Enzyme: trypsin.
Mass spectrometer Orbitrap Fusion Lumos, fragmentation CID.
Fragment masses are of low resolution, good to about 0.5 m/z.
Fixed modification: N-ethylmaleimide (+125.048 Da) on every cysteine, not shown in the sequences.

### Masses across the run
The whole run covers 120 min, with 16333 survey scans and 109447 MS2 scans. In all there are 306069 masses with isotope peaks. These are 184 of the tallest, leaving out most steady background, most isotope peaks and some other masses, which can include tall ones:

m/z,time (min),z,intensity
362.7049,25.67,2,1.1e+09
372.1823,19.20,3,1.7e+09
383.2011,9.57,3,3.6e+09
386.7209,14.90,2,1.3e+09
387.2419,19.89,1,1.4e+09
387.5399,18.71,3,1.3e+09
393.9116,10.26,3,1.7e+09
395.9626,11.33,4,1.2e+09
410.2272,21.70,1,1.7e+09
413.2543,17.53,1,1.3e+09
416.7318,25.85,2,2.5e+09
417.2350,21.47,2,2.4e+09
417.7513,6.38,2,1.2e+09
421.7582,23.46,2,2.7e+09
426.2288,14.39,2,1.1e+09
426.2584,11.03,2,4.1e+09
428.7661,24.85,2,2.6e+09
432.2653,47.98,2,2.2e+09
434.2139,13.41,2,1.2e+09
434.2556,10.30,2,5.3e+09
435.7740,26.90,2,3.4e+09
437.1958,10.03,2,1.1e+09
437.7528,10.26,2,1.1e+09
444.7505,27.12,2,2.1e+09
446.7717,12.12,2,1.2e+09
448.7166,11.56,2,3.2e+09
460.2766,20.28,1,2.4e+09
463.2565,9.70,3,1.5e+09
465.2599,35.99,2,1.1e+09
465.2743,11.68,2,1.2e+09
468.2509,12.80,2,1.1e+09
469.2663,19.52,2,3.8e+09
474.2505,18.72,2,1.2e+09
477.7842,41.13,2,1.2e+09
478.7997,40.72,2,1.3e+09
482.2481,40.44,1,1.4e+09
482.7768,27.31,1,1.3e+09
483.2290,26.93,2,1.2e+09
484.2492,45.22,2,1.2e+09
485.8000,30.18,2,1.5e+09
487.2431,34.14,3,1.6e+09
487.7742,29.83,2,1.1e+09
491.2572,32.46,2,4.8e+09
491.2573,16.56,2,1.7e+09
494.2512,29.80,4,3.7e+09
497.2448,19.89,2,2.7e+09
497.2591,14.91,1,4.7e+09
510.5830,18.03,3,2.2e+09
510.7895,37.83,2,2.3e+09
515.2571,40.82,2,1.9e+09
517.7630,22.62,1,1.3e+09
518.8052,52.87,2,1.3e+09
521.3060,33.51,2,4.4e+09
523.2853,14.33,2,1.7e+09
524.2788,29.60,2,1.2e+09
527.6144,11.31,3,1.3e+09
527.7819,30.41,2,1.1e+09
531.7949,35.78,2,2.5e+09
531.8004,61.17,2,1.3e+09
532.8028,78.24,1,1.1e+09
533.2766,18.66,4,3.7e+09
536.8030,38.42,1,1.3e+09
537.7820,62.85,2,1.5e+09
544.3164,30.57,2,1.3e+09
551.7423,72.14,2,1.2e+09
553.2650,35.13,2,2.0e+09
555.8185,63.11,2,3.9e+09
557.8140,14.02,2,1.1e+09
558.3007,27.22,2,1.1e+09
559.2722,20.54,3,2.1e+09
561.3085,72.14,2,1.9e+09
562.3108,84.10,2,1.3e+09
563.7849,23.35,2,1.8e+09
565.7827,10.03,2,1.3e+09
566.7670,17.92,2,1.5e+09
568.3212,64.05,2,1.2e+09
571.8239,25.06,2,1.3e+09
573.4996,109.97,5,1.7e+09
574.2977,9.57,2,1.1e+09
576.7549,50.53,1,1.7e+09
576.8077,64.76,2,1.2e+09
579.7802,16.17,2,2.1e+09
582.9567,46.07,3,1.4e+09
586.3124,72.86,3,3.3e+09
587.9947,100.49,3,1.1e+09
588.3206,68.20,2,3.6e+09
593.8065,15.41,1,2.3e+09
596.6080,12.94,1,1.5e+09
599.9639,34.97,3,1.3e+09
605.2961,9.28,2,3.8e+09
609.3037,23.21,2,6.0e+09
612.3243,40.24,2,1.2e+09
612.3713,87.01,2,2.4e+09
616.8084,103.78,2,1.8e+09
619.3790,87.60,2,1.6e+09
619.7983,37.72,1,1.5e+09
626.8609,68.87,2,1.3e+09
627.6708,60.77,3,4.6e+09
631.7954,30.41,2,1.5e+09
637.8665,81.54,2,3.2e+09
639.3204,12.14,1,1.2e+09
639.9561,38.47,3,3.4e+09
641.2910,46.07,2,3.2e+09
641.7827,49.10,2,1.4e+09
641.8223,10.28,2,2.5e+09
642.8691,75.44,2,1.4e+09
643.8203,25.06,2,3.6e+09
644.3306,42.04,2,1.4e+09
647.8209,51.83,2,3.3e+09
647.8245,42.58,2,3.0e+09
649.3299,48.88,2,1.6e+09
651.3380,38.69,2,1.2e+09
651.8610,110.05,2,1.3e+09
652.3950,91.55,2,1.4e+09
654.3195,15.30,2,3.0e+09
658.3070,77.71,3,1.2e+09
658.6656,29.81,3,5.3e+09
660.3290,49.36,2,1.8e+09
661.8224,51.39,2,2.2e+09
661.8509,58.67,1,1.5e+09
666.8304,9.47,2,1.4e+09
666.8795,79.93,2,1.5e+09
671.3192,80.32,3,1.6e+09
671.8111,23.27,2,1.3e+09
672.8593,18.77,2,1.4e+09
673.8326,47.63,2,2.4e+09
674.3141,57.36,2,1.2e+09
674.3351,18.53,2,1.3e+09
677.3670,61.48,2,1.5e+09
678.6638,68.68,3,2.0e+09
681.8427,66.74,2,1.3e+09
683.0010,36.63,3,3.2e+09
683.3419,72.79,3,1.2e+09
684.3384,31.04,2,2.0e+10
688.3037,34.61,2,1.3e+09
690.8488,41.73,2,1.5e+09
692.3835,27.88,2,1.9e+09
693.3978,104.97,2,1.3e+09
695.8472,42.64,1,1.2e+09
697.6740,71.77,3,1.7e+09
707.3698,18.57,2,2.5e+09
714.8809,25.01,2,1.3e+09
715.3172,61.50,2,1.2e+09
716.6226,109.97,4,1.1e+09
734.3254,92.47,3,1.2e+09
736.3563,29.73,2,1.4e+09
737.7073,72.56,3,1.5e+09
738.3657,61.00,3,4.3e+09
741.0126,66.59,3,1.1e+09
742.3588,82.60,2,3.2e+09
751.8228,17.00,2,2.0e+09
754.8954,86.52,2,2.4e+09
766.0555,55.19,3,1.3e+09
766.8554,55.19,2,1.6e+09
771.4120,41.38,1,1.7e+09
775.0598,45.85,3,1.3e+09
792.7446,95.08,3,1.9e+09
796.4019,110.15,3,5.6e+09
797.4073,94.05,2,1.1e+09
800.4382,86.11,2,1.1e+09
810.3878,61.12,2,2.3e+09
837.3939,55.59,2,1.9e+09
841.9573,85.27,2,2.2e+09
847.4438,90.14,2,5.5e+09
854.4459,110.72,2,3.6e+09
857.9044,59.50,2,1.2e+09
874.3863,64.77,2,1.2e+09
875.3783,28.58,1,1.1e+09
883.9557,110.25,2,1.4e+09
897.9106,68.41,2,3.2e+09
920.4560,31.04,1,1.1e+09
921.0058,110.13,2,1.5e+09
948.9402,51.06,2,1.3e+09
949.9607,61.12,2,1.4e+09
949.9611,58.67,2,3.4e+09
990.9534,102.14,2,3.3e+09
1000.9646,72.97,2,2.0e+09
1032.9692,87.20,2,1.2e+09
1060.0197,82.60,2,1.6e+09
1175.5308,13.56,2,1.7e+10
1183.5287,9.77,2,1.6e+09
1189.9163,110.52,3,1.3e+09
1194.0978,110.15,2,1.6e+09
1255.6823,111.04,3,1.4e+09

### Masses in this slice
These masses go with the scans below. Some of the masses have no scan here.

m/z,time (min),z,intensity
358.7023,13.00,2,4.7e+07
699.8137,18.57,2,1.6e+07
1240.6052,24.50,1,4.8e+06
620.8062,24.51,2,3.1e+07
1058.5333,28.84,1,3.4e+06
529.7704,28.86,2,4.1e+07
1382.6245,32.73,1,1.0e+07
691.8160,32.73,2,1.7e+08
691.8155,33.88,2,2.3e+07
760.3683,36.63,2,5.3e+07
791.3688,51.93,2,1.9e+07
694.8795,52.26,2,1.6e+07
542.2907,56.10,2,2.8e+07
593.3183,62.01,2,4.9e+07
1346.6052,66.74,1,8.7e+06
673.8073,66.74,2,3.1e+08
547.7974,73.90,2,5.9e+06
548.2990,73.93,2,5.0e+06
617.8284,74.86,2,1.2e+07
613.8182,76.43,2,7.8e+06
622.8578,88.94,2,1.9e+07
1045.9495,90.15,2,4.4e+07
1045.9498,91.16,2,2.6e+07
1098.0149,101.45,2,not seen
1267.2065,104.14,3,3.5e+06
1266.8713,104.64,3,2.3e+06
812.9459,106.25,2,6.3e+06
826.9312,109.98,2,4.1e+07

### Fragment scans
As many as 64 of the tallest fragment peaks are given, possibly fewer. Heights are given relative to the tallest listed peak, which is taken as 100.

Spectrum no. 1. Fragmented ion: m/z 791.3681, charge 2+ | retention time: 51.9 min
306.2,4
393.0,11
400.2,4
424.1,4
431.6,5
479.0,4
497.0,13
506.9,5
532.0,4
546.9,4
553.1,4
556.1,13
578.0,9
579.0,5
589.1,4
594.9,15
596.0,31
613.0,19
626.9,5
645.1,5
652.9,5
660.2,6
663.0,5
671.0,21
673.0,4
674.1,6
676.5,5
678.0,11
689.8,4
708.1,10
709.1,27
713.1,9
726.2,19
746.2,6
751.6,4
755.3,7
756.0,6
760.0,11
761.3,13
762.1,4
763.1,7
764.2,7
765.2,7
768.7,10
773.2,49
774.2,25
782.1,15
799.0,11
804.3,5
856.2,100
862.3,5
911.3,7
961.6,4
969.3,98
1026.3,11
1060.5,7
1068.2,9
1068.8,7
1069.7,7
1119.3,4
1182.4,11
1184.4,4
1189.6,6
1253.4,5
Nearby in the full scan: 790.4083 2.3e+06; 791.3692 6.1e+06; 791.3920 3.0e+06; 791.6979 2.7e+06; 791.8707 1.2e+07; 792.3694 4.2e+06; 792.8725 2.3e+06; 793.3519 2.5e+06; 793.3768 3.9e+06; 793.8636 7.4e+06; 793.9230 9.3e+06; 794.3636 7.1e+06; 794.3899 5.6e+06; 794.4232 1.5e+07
What each peak is:
393.0  y_3 +SMR
556.1  y_4 +Y
671.0  y_5 +D
799.0  y_6 +Q
856.2  y_7 +G
969.3  y_8 +L
1182.4  y_10 +NV
1253.4  y_11 +A
713.1  y_13^2+ +GD
613.0  b_7
726.2  b_8 +L
911.3  b_10 +GQ
1026.3  b_11 +D
497.0  b_6-NH3
765.2  b_9-H2O
755.3  a_9
Suggested sequence: GVGDANVLGQDYSMR
Certainty: very high

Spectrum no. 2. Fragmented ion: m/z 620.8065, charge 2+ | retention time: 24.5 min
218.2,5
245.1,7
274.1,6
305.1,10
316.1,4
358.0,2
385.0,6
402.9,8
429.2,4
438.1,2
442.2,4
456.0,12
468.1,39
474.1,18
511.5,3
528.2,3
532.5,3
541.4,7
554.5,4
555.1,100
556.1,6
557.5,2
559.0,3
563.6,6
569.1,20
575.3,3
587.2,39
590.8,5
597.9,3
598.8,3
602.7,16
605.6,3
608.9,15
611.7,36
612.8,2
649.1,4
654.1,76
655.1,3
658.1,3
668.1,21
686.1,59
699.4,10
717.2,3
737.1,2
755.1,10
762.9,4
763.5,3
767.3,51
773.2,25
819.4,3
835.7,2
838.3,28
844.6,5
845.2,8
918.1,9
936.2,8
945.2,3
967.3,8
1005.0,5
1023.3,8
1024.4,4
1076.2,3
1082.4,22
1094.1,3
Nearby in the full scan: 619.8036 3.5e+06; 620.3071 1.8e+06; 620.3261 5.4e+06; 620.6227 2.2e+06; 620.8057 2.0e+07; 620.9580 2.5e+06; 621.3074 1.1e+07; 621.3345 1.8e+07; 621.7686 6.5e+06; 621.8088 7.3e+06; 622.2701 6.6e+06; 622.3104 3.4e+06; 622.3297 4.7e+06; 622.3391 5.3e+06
What each peak is:
305.1  y_3 +SAK
468.1  y_4 +Y
555.1  y_5 +S
654.1  y_6 +V
767.3  y_7 +L
838.3  y_8 +A
967.3  y_9 +E
1082.4  y_10 +D
402.9  b_4
474.1  b_5 +A
587.2  b_6 +L
686.1  b_7 +V
773.2  b_8 +S
936.2  b_9 +Y
1023.3  b_10 +S
385.0  b_4-H2O
456.0  b_5-H2O
569.1  b_6-H2O
668.1  b_7-H2O
755.1  b_8-H2O
658.1  a_7
611.7  prec-H2O^2+
556.1  y_5 M+1
655.1  y_6 M+1
1024.4  b_10 M+1
Suggested sequence: SADEALVSYSAK
Certainty: very high

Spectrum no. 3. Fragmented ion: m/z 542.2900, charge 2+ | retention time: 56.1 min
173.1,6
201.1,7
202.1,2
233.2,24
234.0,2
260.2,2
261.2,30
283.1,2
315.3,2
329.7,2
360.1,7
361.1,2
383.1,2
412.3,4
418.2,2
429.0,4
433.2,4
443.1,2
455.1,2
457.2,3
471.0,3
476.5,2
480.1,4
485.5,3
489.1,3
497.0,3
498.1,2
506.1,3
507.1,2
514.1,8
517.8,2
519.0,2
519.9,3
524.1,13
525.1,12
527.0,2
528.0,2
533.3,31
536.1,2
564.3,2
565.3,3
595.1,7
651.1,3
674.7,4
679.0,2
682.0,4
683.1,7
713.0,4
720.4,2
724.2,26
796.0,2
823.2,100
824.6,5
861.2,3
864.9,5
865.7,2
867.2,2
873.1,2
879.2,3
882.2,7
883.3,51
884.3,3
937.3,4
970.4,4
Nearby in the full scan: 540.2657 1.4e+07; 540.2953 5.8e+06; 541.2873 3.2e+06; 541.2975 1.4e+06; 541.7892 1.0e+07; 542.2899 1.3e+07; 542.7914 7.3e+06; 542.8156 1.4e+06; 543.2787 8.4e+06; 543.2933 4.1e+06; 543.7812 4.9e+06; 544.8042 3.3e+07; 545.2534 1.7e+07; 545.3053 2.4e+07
What each peak is:
260.2  y_2 +LK
480.1  y_4 +GY
595.1  y_5 +D
724.2  y_6 +E
823.2  y_7 +V
970.4  y_8 +F
261.2  b_2 +LF
360.1  b_3 +V
489.1  b_4 +E
937.3  b_8
233.2  a_2
533.3  prec-H2O^2+
361.1  b_3 M+1
Suggested sequence: LFVEDGYLK
Certainty: very high

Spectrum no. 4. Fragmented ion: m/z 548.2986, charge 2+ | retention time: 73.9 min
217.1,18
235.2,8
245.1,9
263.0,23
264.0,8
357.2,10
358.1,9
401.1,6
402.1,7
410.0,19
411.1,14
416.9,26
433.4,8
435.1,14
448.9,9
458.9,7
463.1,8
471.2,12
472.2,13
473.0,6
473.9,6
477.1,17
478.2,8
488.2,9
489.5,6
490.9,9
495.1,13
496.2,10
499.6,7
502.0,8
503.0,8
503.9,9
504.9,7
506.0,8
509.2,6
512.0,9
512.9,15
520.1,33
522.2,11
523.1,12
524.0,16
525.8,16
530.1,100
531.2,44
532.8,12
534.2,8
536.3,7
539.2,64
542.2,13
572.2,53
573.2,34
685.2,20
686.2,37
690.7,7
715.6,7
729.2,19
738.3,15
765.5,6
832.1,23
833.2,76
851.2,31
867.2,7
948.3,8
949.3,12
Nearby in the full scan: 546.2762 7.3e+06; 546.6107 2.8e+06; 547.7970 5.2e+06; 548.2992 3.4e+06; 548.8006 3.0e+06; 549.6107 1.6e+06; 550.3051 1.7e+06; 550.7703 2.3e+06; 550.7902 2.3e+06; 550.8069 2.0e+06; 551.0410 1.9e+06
What each peak is:
357.2  y_3 +PIK
471.2  y_4 +N
572.2  y_5 +T
685.2  y_6 +I
263.0  b_2 +FD
410.0  b_3 +F
523.1  b_4 +I
738.3  b_6 +TN
948.3  b_8 +PI
245.1  b_2-H2O
Suggested sequence: FDFITNPIK via the M+1 peak
Certainty: very high

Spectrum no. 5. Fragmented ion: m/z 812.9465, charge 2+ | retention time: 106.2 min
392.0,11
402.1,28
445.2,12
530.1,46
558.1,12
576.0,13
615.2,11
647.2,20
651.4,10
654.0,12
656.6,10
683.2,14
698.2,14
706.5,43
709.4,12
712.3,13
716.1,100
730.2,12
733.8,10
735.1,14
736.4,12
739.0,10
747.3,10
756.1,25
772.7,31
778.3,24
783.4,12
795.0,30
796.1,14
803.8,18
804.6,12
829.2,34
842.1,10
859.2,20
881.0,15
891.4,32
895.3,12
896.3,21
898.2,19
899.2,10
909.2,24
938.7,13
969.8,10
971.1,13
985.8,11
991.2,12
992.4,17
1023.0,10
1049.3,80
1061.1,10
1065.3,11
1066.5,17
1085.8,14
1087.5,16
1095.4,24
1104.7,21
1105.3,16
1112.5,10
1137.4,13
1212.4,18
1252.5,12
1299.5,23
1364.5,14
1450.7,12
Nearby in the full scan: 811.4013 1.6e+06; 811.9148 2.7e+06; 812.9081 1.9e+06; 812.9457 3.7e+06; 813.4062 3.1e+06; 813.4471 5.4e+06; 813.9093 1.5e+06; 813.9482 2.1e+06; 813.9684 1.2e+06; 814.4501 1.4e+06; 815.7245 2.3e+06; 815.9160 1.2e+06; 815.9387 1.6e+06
What each peak is:
402.1  y_3 +NIR
530.1  y_4 +Q
716.1  y_5 +W
829.2  y_6 +L
992.4  y_7 +Y
1049.3  y_8 +G
1212.4  y_9 +Y
1299.5  y_10 +S
706.5  y_11^2+ +L
576.0  b_5
909.2  b_8 +GYL
1095.4  b_9 +W
1450.7  b_12 +QNI
558.1  b_5-H2O
615.2  b_6-H2O
778.3  b_7-H2O
891.4  b_8-H2O
803.8  prec-H2O^2+
Suggested sequence: VILSYGYLWQNIR
Certainty: very high

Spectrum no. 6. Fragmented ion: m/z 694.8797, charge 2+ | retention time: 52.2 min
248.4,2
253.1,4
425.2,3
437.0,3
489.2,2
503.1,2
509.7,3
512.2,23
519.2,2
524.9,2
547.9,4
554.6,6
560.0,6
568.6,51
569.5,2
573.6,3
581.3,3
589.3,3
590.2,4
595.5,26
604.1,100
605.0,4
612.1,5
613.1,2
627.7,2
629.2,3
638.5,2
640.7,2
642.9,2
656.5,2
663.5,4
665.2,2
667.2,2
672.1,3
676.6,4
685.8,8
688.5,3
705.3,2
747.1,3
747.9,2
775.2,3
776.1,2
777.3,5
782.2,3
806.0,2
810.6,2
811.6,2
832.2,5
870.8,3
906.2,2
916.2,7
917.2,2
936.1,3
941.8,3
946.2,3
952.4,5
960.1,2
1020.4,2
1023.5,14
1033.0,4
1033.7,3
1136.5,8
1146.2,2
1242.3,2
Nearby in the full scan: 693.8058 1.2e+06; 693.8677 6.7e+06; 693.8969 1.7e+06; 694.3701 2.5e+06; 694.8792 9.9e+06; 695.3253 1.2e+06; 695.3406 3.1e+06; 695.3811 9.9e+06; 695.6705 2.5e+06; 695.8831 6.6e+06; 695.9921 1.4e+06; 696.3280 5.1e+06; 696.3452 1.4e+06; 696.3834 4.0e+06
What each peak is:
437.0  y_4
777.3  y_8
1020.4  y_10 +NE
952.4  b_9
1023.5  b_10 +A
512.2  b_10^2+
1136.5  b_11 +L
568.6  b_11^2+
604.1  b_12^2+ +A
595.5  b_12-H2O^2+
685.8  prec-H2O^2+
Suggested sequence: RIVNEPTAAALAY
Certainty: very high

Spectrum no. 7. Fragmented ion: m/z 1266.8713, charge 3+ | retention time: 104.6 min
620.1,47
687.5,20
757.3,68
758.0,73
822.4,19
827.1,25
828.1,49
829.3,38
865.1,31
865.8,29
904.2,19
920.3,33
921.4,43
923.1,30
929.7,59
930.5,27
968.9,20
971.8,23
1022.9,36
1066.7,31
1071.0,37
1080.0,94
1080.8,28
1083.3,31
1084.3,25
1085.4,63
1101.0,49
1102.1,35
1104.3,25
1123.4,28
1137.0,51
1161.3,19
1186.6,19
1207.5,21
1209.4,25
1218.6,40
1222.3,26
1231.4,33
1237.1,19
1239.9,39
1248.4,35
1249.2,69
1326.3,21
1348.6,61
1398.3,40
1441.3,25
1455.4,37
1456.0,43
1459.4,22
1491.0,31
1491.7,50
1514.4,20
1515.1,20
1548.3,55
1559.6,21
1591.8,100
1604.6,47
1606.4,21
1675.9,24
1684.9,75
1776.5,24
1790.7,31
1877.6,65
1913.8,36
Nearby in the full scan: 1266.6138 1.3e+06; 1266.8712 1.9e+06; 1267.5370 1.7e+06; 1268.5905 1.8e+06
What each peak is:
1514.4  y_14
1022.9  y_18^2+
1080.0  y_19^2+ +N
1137.0  y_20^2+ +I
1348.6  y_23^2+ +M[Oxidation]NY
1398.3  y_24^2+ +V
1456.0  y_25^2+ +D
1491.0  y_26^2+ +A
1548.3  y_27^2+ +N
1591.8  y_28^2+ +S
1684.9  y_29^2+ +W
1675.9  y_29-H2O^2+
758.0  y_14^2+ or y_20^3+
1085.4  b_18^2+ or b_10-NH3
Suggested sequence: GGWEWSNADVM[Oxidation]NYINWETNPSSSSGNHCGTLSR via the M+1 peak
Certainty: high

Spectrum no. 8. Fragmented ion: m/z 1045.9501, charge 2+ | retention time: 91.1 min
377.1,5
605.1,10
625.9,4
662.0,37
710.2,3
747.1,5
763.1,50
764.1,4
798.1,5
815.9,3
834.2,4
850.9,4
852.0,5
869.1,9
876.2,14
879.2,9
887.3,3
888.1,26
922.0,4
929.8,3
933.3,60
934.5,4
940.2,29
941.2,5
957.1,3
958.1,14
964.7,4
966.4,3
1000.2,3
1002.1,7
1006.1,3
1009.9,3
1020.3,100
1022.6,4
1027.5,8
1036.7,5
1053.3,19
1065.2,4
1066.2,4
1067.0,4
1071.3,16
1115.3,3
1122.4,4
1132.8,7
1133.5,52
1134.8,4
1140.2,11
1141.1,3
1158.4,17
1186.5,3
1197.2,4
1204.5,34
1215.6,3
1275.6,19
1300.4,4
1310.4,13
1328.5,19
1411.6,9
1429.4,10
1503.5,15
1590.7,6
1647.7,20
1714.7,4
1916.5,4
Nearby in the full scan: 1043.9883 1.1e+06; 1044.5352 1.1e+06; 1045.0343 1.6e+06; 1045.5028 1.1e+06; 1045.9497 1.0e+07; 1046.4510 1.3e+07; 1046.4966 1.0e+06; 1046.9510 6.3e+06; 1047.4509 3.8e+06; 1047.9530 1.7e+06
What each peak is:
377.1  y_3 +TTR
605.1  y_4 +C
662.0  y_5 +G
763.1  y_6 +T
876.2  y_7 +L
933.3  y_8 +G
1020.3  y_9 +S
1133.5  y_10 +L
1204.5  y_11 +A
1275.6  y_12 +A
1503.5  y_13 +C
1590.7  y_14 +S
1647.7  y_15 +G
888.1  y_16^2+ +Q
887.3  b_7
958.1  b_8 +A
1071.3  b_9 +L
1158.4  b_10 +S
1215.6  b_11 +G
1328.5  b_12 +L
1429.4  b_13 +T
1714.7  b_15 +GC
1916.5  b_17 +TT
1115.3  y_10-H2O
1186.5  y_11-H2O
879.2  y_16-H2O^2+
798.1  b_6-H2O
869.1  b_7-H2O
940.2  b_8-H2O
1053.3  b_9-H2O
1140.2  b_10-H2O
1197.2  b_11-H2O
1310.4  b_12-H2O
1411.6  b_13-H2O
1300.4  a_12
764.1  y_6 M+1
1141.1  b_10-H2O M+1
Suggested sequence: SCQGSCAALSGLTGCTTR
Certainty: very high

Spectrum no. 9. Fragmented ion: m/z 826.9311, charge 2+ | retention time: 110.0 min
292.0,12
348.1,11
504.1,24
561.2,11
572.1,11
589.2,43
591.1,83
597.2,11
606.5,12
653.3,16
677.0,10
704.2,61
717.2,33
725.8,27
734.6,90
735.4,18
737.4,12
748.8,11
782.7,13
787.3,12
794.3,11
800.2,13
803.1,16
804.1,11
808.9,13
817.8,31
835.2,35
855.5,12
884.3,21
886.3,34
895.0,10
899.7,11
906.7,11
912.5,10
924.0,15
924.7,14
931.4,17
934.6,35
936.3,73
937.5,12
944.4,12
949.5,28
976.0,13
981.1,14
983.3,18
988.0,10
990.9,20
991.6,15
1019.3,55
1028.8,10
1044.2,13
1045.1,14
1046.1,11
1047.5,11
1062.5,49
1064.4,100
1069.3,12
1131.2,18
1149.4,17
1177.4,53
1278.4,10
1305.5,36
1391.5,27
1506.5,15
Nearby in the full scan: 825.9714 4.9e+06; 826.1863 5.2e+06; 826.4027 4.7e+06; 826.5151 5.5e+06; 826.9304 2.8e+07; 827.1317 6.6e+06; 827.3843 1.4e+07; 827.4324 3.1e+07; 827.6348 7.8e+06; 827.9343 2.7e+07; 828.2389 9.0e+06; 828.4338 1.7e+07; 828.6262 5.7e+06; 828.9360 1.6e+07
What each peak is:
504.1  y_4
591.1  y_5 +S
704.2  y_6 +L
835.2  y_7 +M
936.3  y_8 +T
1064.4  y_9 +Q
1177.4  y_10 +L
1305.5  y_11 +Q
653.3  y_11^2+
734.6  y_12^2+ +Y
348.1  b_3 +ALY
589.2  b_5 +QL
717.2  b_6 +Q
1062.5  b_9 +TML
1149.4  b_10 +S
1278.4  b_11 +E
1391.5  b_12 +I
1506.5  b_13 +D
572.1  b_5-NH3
800.2  b_7-H2O
561.2  a_5
817.8  prec-H2O^2+
937.5  y_8 M+1
Suggested sequence: ALYQLQTMLSEIDK
Certainty: very high

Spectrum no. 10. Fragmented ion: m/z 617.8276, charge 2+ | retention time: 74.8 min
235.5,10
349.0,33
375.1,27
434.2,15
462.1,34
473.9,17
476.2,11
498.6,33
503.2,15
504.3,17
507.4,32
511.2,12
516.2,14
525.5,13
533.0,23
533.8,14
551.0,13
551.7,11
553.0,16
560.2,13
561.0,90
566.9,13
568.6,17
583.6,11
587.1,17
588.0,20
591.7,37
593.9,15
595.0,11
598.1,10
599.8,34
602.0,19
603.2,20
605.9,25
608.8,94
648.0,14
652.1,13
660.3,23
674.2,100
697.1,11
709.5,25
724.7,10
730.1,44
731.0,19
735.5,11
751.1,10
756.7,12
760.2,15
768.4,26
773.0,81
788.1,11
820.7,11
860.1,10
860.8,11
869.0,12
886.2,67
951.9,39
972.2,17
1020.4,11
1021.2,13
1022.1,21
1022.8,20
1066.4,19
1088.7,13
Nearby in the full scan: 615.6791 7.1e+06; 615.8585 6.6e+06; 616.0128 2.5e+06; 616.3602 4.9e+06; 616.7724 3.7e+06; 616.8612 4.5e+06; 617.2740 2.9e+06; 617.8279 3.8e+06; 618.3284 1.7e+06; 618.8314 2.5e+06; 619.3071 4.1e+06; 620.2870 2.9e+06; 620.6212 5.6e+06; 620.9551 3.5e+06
What each peak is:
375.1  y_2 +CK
587.1  y_4 +LV
674.2  y_5 +S
773.0  y_6 +V
886.2  y_7 +L
349.0  b_3 +YGQ
462.1  b_4 +L
561.0  b_5 +V
434.2  a_4
608.8  prec-H2O^2+
Suggested sequence: YGQLVSLVCK
Certainty: high

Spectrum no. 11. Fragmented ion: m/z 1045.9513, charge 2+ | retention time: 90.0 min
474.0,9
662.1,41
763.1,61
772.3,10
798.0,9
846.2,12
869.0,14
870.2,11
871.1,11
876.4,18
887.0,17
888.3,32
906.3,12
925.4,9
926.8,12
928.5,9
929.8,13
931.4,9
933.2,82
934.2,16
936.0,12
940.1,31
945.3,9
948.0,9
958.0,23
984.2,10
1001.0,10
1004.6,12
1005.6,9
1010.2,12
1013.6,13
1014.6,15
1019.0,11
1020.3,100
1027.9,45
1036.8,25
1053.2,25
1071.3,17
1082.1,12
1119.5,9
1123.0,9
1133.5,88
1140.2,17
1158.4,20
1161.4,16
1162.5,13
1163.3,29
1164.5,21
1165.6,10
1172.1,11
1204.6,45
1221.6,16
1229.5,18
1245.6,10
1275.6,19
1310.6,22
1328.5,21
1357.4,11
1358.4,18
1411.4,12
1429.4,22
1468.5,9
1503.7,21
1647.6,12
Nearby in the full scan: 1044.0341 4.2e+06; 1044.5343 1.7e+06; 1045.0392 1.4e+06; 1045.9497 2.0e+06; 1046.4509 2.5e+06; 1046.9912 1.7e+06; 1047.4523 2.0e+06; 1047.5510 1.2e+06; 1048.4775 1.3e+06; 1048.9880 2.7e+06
Same precursor as scan 8. Recurring here: scan 8's y_8, y_9, y_10, y_11, y_12, y_13, y_15 and y_16^2+.
What each peak is:
662.1  y_5
763.1  y_6 +T
876.4  y_7 +L
933.2  y_8 +G
1020.3  y_9 +S
1133.5  y_10 +L
1204.6  y_11 +A
1275.6  y_12 +A
1503.7  y_13 +C
1647.6  y_15 +GS
888.3  y_16^2+ +Q
887.0  b_7
958.0  b_8 +A
1071.3  b_9 +L
1158.4  b_10 +S
1328.5  b_12 +GL
1429.4  b_13 +T
870.2  b_7-NH3
940.1  b_8-H2O
1053.2  b_9-H2O
1140.2  b_10-H2O
1411.4  b_13-H2O
1468.5  b_14-H2O
1036.8  prec-H2O^2+
934.2  y_8 M+1
Suggested sequence: SCQGSCAALSGLTGCTTR
Certainty: very high

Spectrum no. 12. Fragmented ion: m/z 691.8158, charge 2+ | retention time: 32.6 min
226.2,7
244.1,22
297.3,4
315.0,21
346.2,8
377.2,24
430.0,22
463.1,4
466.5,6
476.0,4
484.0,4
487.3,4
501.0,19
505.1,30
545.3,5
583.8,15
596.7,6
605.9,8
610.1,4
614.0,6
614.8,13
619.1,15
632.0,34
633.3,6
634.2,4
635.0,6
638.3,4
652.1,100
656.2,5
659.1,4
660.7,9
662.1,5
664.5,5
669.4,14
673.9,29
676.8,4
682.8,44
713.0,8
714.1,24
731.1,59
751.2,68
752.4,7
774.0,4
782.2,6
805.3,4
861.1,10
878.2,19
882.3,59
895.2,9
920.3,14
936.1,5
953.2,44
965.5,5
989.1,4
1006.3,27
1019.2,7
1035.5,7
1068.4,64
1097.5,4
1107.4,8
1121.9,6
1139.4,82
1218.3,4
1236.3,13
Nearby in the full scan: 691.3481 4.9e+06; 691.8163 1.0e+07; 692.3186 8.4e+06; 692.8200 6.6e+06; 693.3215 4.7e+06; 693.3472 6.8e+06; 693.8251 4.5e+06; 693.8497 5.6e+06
What each peak is:
377.2  y_3 +TEK
505.1  y_4 +Q
652.1  y_5 +F
751.2  y_6 +V
882.3  y_7 +M
953.2  y_8 +A
1068.4  y_9 +D
1139.4  y_10 +A
244.1  b_2 +NE
315.0  b_3 +A
430.0  b_4 +D
501.0  b_5 +A
632.0  b_6 +M
731.1  b_7 +V
878.2  b_8 +F
1006.3  b_9 +Q
1107.4  b_10 +T
1236.3  b_11 +E
484.0  b_5-NH3
614.0  b_6-H2O
714.1  b_7-NH3
861.1  b_8-NH3
989.1  b_9-NH3
1218.3  b_11-H2O
682.8  prec-H2O^2+
752.4  y_6 M+1
Suggested sequence: NEADAMVFQTEK
Certainty: very high

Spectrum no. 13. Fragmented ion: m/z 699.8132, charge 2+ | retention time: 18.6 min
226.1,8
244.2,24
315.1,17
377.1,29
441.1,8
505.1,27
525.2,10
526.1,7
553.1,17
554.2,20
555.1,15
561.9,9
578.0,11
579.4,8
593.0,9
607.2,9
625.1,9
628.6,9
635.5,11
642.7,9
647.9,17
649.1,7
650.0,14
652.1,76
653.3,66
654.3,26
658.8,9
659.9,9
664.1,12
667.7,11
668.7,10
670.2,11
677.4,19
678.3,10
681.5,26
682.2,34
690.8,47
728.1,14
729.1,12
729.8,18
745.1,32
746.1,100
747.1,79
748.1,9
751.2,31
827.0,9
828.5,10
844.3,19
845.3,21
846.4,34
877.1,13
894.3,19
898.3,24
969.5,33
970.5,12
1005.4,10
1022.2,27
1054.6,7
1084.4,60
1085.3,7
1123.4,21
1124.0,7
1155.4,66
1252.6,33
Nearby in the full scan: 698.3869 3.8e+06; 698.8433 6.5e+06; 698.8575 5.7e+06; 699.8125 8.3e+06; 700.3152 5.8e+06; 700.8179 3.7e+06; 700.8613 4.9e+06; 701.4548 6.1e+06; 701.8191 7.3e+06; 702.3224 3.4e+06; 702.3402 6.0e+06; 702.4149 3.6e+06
Against scan 12, this peptide measures about 15.99 Da heavier. Recurring here: that scan's b_2, b_3, y_3, y_4, y_5 and y_6. Shifted by that mass: scan 12's b_8 to 894.3, b_9 to 1022.2, b_10 to 1123.4, b_11 to 1252.6, y_7 to 898.3.
What each peak is:
377.1  y_3 +TEK
505.1  y_4 +Q
652.1  y_5 +F
751.2  y_6 +V
898.3  y_7 +M[Oxidation]
969.5  y_8 +A
1084.4  y_9 +D
1155.4  y_10 +A
642.7  y_11^2+ +E
244.2  b_2 +NE
315.1  b_3 +A
894.3  b_8
1022.2  b_9 +Q
1123.4  b_10 +T
1252.6  b_11 +E
226.1  b_2-H2O
1005.4  b_9-NH3
690.8  prec-H2O^2+
970.5  y_8 M+1
1085.3  y_9 M+1
Suggested sequence: NEADAM[Oxidation]VFQTEK
Certainty: very high

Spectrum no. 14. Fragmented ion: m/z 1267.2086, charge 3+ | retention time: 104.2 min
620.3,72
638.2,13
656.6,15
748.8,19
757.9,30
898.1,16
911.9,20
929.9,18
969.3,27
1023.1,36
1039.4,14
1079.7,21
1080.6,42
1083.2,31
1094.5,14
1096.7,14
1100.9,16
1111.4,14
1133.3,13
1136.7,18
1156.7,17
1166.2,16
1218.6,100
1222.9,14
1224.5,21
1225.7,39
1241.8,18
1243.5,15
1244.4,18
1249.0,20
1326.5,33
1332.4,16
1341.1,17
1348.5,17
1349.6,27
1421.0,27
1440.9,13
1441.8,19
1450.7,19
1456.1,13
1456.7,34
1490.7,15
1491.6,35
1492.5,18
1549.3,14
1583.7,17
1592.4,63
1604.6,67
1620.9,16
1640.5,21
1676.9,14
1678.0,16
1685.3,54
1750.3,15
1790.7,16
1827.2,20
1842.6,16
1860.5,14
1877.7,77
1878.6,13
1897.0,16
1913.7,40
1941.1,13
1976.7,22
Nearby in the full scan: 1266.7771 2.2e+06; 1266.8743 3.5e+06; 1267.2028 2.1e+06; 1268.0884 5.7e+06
What each peak is:
1156.7  y_10
1243.5  y_11 +S
757.9  y_14^2+ +PSS
929.9  y_17^2+ +ETN
620.3  y_17^3+
1023.1  y_18^2+ +W
1080.6  y_19^2+ +N[Deamidated]
1218.6  y_21^2+ +YI
1349.6  y_23^2+ +M[Oxidation]N
1456.1  y_25^2+ +DV
1491.6  y_26^2+ +A
1592.4  y_28^2+ +SN
1685.3  y_29^2+ +W
1842.6  y_31^2+ +WE
Suggested sequence: GGWEWSNADVM[Oxidation]NYIN[Deamidated]WETNPSSSSGNHCGTLSR via the M+1 peak
Certainty: moderate
Other contenders: GGWEWSNADVM[Oxidation]N[Deamidated]YINWETNPSSSSGNHCGTLSR via the M+1 peak, very low; GGWEWSNADVM[Oxidation]NYINWETN[Deamidated]PSSSSGNHCGTLSR via the M+1 peak, very low

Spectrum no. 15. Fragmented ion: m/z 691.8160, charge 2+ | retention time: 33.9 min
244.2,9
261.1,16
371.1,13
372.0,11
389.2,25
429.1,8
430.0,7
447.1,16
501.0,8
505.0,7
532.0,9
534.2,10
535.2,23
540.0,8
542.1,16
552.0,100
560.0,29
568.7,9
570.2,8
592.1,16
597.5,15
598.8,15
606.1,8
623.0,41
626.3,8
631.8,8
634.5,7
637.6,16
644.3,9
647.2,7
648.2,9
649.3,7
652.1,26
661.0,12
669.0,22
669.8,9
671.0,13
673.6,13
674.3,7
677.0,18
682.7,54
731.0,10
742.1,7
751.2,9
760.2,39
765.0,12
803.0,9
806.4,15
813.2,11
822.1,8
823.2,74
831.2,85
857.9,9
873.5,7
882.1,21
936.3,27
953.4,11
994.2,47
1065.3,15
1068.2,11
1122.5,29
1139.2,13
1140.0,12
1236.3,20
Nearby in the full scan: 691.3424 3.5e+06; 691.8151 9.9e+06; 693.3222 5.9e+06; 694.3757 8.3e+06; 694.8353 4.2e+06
The same precursor as scan 12. Recurring here: scan 12's b_11, y_4, y_5, y_6, y_7, y_8, y_9 and y_10.
What each peak is:
505.0  y_4
652.1  y_5 +F
751.2  y_6 +V
882.1  y_7 +M
953.4  y_8 +A
1068.2  y_9 +D
1139.2  y_10 +A
570.2  y_10^2+
634.5  y_11^2+ +E
501.0  b_5
731.0  b_7 +MV
1236.3  b_11
936.3  y_8-NH3
682.7  prec-H2O^2+
Suggested sequence: NEADAMVFQTEK
Certainty: very high

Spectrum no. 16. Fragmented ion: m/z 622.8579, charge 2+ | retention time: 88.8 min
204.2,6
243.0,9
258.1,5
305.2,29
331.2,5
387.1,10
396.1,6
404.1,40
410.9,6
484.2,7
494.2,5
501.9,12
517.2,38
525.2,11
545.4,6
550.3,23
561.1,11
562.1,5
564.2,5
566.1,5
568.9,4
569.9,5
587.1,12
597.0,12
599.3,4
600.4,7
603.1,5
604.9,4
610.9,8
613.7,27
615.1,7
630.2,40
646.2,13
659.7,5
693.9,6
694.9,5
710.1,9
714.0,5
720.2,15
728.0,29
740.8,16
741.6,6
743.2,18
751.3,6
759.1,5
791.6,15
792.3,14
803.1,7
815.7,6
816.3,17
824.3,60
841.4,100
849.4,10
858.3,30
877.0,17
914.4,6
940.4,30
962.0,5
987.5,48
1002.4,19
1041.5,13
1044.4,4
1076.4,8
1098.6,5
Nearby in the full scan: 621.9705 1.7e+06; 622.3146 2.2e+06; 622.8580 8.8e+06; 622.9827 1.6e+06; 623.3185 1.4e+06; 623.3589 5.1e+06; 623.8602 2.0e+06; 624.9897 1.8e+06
What each peak is:
305.2  y_3 +TGK
404.1  y_4 +V
517.2  y_5 +I
630.2  y_6 +L
743.2  y_7 +I
858.3  y_8 +D
987.5  y_9 +E
494.2  y_9^2+
258.1  b_3 +SGI
387.1  b_4 +E
501.9  b_5 +D
615.1  b_6 +I
728.0  b_7 +L
841.4  b_8 +I
940.4  b_9 +V
1041.5  b_10 +T
1098.6  b_11 +G
484.2  b_5-H2O
613.7  prec-H2O^2+
Suggested sequence: SGIEDILIVTGK
Certainty: very high

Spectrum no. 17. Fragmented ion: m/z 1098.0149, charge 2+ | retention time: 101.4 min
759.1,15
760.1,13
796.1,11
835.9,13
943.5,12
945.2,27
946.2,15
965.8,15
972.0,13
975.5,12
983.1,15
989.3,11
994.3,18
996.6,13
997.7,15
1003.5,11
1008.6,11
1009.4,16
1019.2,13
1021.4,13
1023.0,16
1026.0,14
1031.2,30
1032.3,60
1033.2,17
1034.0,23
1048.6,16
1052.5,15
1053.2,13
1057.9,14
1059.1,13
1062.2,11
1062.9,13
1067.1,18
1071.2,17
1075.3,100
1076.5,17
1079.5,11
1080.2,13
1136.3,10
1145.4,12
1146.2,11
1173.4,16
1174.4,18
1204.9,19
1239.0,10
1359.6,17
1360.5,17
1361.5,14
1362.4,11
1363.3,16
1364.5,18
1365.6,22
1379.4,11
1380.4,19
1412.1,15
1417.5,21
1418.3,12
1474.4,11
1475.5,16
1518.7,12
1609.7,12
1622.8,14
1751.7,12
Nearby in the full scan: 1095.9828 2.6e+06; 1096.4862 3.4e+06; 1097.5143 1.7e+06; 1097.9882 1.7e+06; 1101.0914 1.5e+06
What each peak is:
759.1  y_7
945.2  y_9 +SV
1173.4  y_10 +C
1359.6  y_11 +W
1474.4  y_12 +D
1021.4  b_9
1032.3  y_18-H2O^2+
1417.5  b_12-H2O
946.2  y_9 M+1
1360.5  y_11 M+1
1418.3  b_12-H2O M+1
Suggested sequence: IGSSVEFDWCSVNAVQTAR via the M+1 peak
Certainty: moderate
Other contenders: IGSSVEFDWCSVN[Deamidated]AVQTAR, very low
A deamidated peptide is hard to tell from a heavier isotope of the unmodified one.

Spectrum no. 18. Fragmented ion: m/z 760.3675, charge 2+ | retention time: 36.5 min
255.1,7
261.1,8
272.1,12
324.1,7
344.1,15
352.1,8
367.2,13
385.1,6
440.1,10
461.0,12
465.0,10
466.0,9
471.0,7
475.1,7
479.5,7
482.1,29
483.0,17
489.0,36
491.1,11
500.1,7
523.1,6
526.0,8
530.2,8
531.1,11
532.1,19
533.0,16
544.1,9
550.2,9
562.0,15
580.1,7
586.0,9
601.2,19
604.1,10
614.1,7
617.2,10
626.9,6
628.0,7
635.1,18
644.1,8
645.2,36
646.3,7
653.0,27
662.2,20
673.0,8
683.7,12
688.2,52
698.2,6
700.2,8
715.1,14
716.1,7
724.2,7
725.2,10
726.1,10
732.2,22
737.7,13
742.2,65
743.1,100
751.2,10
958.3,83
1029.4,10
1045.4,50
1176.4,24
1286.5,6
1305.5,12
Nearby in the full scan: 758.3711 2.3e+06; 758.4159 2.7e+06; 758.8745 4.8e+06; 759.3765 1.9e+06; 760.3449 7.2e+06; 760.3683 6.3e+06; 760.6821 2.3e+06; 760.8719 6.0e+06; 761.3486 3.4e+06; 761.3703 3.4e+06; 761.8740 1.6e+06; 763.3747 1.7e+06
What each peak is:
491.1  y_4
604.1  y_5 +I
732.2  y_6 +Q
958.3  y_8 +PE
479.5  y_8^2+
1045.4  y_9 +S
523.1  y_9^2+
1176.4  y_10 +M
1305.5  y_11 +E
344.1  b_3 +TLE
475.1  b_4 +M
562.0  b_5 +S
1029.4  b_9
1286.5  b_11 +QE
544.1  b_5-H2O
751.2  prec-H2O^2+
Suggested sequence: TLEMSPEQIQESK
Certainty: very high

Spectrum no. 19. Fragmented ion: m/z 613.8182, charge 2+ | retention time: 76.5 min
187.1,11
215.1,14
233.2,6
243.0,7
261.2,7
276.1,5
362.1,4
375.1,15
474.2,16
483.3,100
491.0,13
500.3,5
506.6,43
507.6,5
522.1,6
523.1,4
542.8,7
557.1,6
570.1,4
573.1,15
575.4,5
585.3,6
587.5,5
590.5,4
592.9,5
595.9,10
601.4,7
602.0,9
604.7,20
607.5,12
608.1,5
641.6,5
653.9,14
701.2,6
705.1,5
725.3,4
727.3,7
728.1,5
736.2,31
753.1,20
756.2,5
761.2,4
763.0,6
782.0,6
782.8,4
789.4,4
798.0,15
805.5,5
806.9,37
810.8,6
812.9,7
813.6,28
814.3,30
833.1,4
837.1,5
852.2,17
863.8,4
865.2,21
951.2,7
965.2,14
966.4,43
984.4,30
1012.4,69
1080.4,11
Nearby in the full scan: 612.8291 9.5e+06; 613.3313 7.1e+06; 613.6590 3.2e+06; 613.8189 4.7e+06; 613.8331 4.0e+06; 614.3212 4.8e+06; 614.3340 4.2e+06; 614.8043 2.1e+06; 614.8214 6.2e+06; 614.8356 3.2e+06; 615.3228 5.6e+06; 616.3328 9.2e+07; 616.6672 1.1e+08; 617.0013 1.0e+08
What each peak is:
276.1  y_2 +EK
375.1  y_3 +V
474.2  y_4 +V
573.1  y_5 +V
736.2  y_6 +Y
865.2  y_7 +E
1012.4  y_8 +F
506.6  y_8^2+
215.1  b_2 +DV
362.1  b_3 +F
491.0  b_4 +E
653.9  b_5 +Y
753.1  b_6 +V
852.2  b_7 +V
951.2  b_8 +V
1080.4  b_9 +E
187.1  a_2
604.7  prec-H2O^2+
Suggested sequence: DVFEYVVVEK
Certainty: very high

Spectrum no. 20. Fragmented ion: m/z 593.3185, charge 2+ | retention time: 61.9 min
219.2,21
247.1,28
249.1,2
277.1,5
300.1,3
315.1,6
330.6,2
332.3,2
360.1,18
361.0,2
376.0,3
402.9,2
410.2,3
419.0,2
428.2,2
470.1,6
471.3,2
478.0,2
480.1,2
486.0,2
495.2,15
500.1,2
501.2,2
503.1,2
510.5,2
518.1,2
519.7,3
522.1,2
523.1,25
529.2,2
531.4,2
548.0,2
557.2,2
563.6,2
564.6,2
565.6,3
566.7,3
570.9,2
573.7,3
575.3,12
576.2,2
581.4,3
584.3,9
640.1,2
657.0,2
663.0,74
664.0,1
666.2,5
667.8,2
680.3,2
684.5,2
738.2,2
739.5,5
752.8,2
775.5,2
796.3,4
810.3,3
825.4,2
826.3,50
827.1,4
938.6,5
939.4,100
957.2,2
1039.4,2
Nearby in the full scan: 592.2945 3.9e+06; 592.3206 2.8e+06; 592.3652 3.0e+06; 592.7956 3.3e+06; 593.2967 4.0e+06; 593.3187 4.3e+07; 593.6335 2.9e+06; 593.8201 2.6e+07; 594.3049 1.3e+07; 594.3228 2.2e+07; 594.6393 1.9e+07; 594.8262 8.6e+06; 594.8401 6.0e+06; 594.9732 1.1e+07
What each peak is:
663.0  y_6
826.3  y_7 +Y
939.4  y_8 +I
519.7  y_9^2+ +V
247.1  b_2 +FV
360.1  b_3 +I
523.1  b_4 +Y
1039.4  b_9
277.1  y_2-NH3
219.2  a_2
495.2  a_4
584.3  prec-H2O^2+
361.0  b_3 M+1
664.0  y_6 M+1
827.1  y_7 M+1
Suggested sequence: FVIYPGNTFK
Certainty: high

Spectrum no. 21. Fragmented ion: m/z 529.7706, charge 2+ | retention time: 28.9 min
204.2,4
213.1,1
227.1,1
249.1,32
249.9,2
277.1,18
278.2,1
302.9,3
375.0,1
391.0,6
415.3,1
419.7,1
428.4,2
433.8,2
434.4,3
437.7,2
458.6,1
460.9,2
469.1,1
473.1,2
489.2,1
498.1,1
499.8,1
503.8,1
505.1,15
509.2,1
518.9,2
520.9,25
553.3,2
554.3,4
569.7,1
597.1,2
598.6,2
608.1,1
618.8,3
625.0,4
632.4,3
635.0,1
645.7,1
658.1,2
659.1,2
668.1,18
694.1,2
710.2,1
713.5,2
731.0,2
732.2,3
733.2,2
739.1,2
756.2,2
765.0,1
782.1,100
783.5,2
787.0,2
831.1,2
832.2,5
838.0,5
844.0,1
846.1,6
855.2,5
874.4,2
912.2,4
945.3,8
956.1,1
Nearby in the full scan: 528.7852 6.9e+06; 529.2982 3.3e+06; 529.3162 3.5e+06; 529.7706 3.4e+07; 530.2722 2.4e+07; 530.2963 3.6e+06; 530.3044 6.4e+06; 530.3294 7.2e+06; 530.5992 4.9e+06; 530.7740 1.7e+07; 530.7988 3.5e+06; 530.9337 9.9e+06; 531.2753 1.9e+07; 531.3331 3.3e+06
What each peak is:
302.9  y_3 +VGK
505.1  y_5 +AM
668.1  y_6 +Y
782.1  y_7 +N
945.3  y_8 +Y
277.1  b_2 +LY
391.0  b_3 +N
554.3  b_4 +Y
625.0  b_5 +A
756.2  b_6 +M
855.2  b_7 +V
912.2  b_8 +G
739.1  b_6-NH3
249.1  a_2
520.9  prec-H2O^2+
Suggested sequence: LYNYAMVGK
Certainty: very high

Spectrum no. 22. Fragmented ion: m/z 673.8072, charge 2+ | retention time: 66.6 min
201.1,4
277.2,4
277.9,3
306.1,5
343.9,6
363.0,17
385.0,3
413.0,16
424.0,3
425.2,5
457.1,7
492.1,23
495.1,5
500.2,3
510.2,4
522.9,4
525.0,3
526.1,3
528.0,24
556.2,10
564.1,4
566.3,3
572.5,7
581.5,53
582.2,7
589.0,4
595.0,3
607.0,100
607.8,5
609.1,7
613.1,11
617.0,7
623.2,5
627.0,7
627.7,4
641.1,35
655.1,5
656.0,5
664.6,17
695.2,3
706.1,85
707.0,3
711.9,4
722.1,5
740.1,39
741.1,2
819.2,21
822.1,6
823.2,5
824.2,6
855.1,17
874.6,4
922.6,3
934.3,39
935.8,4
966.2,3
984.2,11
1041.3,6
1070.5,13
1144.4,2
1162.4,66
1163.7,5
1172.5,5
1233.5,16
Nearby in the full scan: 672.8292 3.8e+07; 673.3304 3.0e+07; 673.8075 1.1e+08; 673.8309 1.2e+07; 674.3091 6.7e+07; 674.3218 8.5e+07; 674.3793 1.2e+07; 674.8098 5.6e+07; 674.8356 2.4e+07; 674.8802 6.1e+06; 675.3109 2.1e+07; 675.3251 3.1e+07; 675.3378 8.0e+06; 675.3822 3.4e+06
What each peak is:
306.1  y_2 +MR
363.0  y_3 +G
492.1  y_4 +E
607.0  y_5 +D
706.1  y_6 +V
819.2  y_7 +L
934.3  y_8 +D
1162.4  y_9 +C
581.5  y_9^2+
1233.5  y_10 +A
413.0  b_3 +IAC
528.0  b_4 +D
641.1  b_5 +L
740.1  b_6 +V
855.1  b_7 +D
984.2  b_8 +E
1041.3  b_9 +G
589.0  y_5-H2O
623.2  b_5-H2O
966.2  b_8-H2O
385.0  a_3
613.1  a_5
664.6  prec-H2O^2+
607.8  y_5 M+1
707.0  y_6 M+1
741.1  b_6 M+1
Suggested sequence: IACDLVDEGMR
Certainty: very high

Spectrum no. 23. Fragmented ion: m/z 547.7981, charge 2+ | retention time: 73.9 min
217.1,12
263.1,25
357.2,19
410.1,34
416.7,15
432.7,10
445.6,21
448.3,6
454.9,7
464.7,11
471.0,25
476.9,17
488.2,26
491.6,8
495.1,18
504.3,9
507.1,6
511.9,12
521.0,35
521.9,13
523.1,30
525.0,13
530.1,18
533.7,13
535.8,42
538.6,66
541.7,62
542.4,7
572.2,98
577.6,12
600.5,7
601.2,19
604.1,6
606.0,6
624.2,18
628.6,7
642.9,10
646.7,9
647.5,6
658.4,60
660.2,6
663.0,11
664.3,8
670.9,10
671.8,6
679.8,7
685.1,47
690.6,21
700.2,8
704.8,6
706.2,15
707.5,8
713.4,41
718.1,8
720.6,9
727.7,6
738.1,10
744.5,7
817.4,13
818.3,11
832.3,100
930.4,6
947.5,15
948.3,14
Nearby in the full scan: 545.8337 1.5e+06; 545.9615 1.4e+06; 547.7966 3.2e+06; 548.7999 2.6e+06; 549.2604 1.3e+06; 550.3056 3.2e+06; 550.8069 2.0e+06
What each peak is:
357.2  y_3 +PIK
471.0  y_4 +N
572.2  y_5 +T
685.1  y_6 +I
832.3  y_7 +F
416.7  y_7^2+
947.5  y_8 +D
263.1  b_2 +FD
410.1  b_3 +F
523.1  b_4 +I
624.2  b_5 +T
738.1  b_6 +N
817.4  b_7-H2O
538.6  prec-H2O^2+
Suggested sequence: FDFITNPIK
Certainty: very high

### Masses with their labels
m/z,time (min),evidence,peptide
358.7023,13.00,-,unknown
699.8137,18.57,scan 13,NEADAM[Oxidation]VFQTEK
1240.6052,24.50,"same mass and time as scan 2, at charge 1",SADEALVSYSAK
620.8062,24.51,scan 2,SADEALVSYSAK
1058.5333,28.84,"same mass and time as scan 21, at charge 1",LYNYAMVGK
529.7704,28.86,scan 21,LYNYAMVGK
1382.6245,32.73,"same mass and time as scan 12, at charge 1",NEADAMVFQTEK
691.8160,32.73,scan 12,NEADAMVFQTEK
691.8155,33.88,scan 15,NEADAMVFQTEK
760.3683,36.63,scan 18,TLEMSPEQIQESK
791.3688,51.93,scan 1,GVGDANVLGQDYSMR
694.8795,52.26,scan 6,RIVNEPTAAALAY
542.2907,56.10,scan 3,LFVEDGYLK
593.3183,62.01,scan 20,FVIYPGNTFK
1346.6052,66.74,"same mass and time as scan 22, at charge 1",IACDLVDEGMR
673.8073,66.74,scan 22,IACDLVDEGMR
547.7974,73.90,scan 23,FDFITNPIK
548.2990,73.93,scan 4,FDFITNPIK via the M+1 peak
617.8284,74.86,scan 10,YGQLVSLVCK
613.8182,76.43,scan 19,DVFEYVVVEK
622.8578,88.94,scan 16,SGIEDILIVTGK
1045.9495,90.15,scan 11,SCQGSCAALSGLTGCTTR
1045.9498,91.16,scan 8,SCQGSCAALSGLTGCTTR
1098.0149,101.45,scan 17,IGSSVEFDWCSVNAVQTAR via the M+1 peak (uncertain)
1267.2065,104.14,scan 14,GGWEWSNADVM[Oxidation]NYIN[Deamidated]WETNPSSSSGNHCGTLSR via the M+1 peak (uncertain)
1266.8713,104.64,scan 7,GGWEWSNADVM[Oxidation]NYINWETNPSSSSGNHCGTLSR via the M+1 peak
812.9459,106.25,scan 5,VILSYGYLWQNIR
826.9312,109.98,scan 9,ALYQLQTMLSEIDK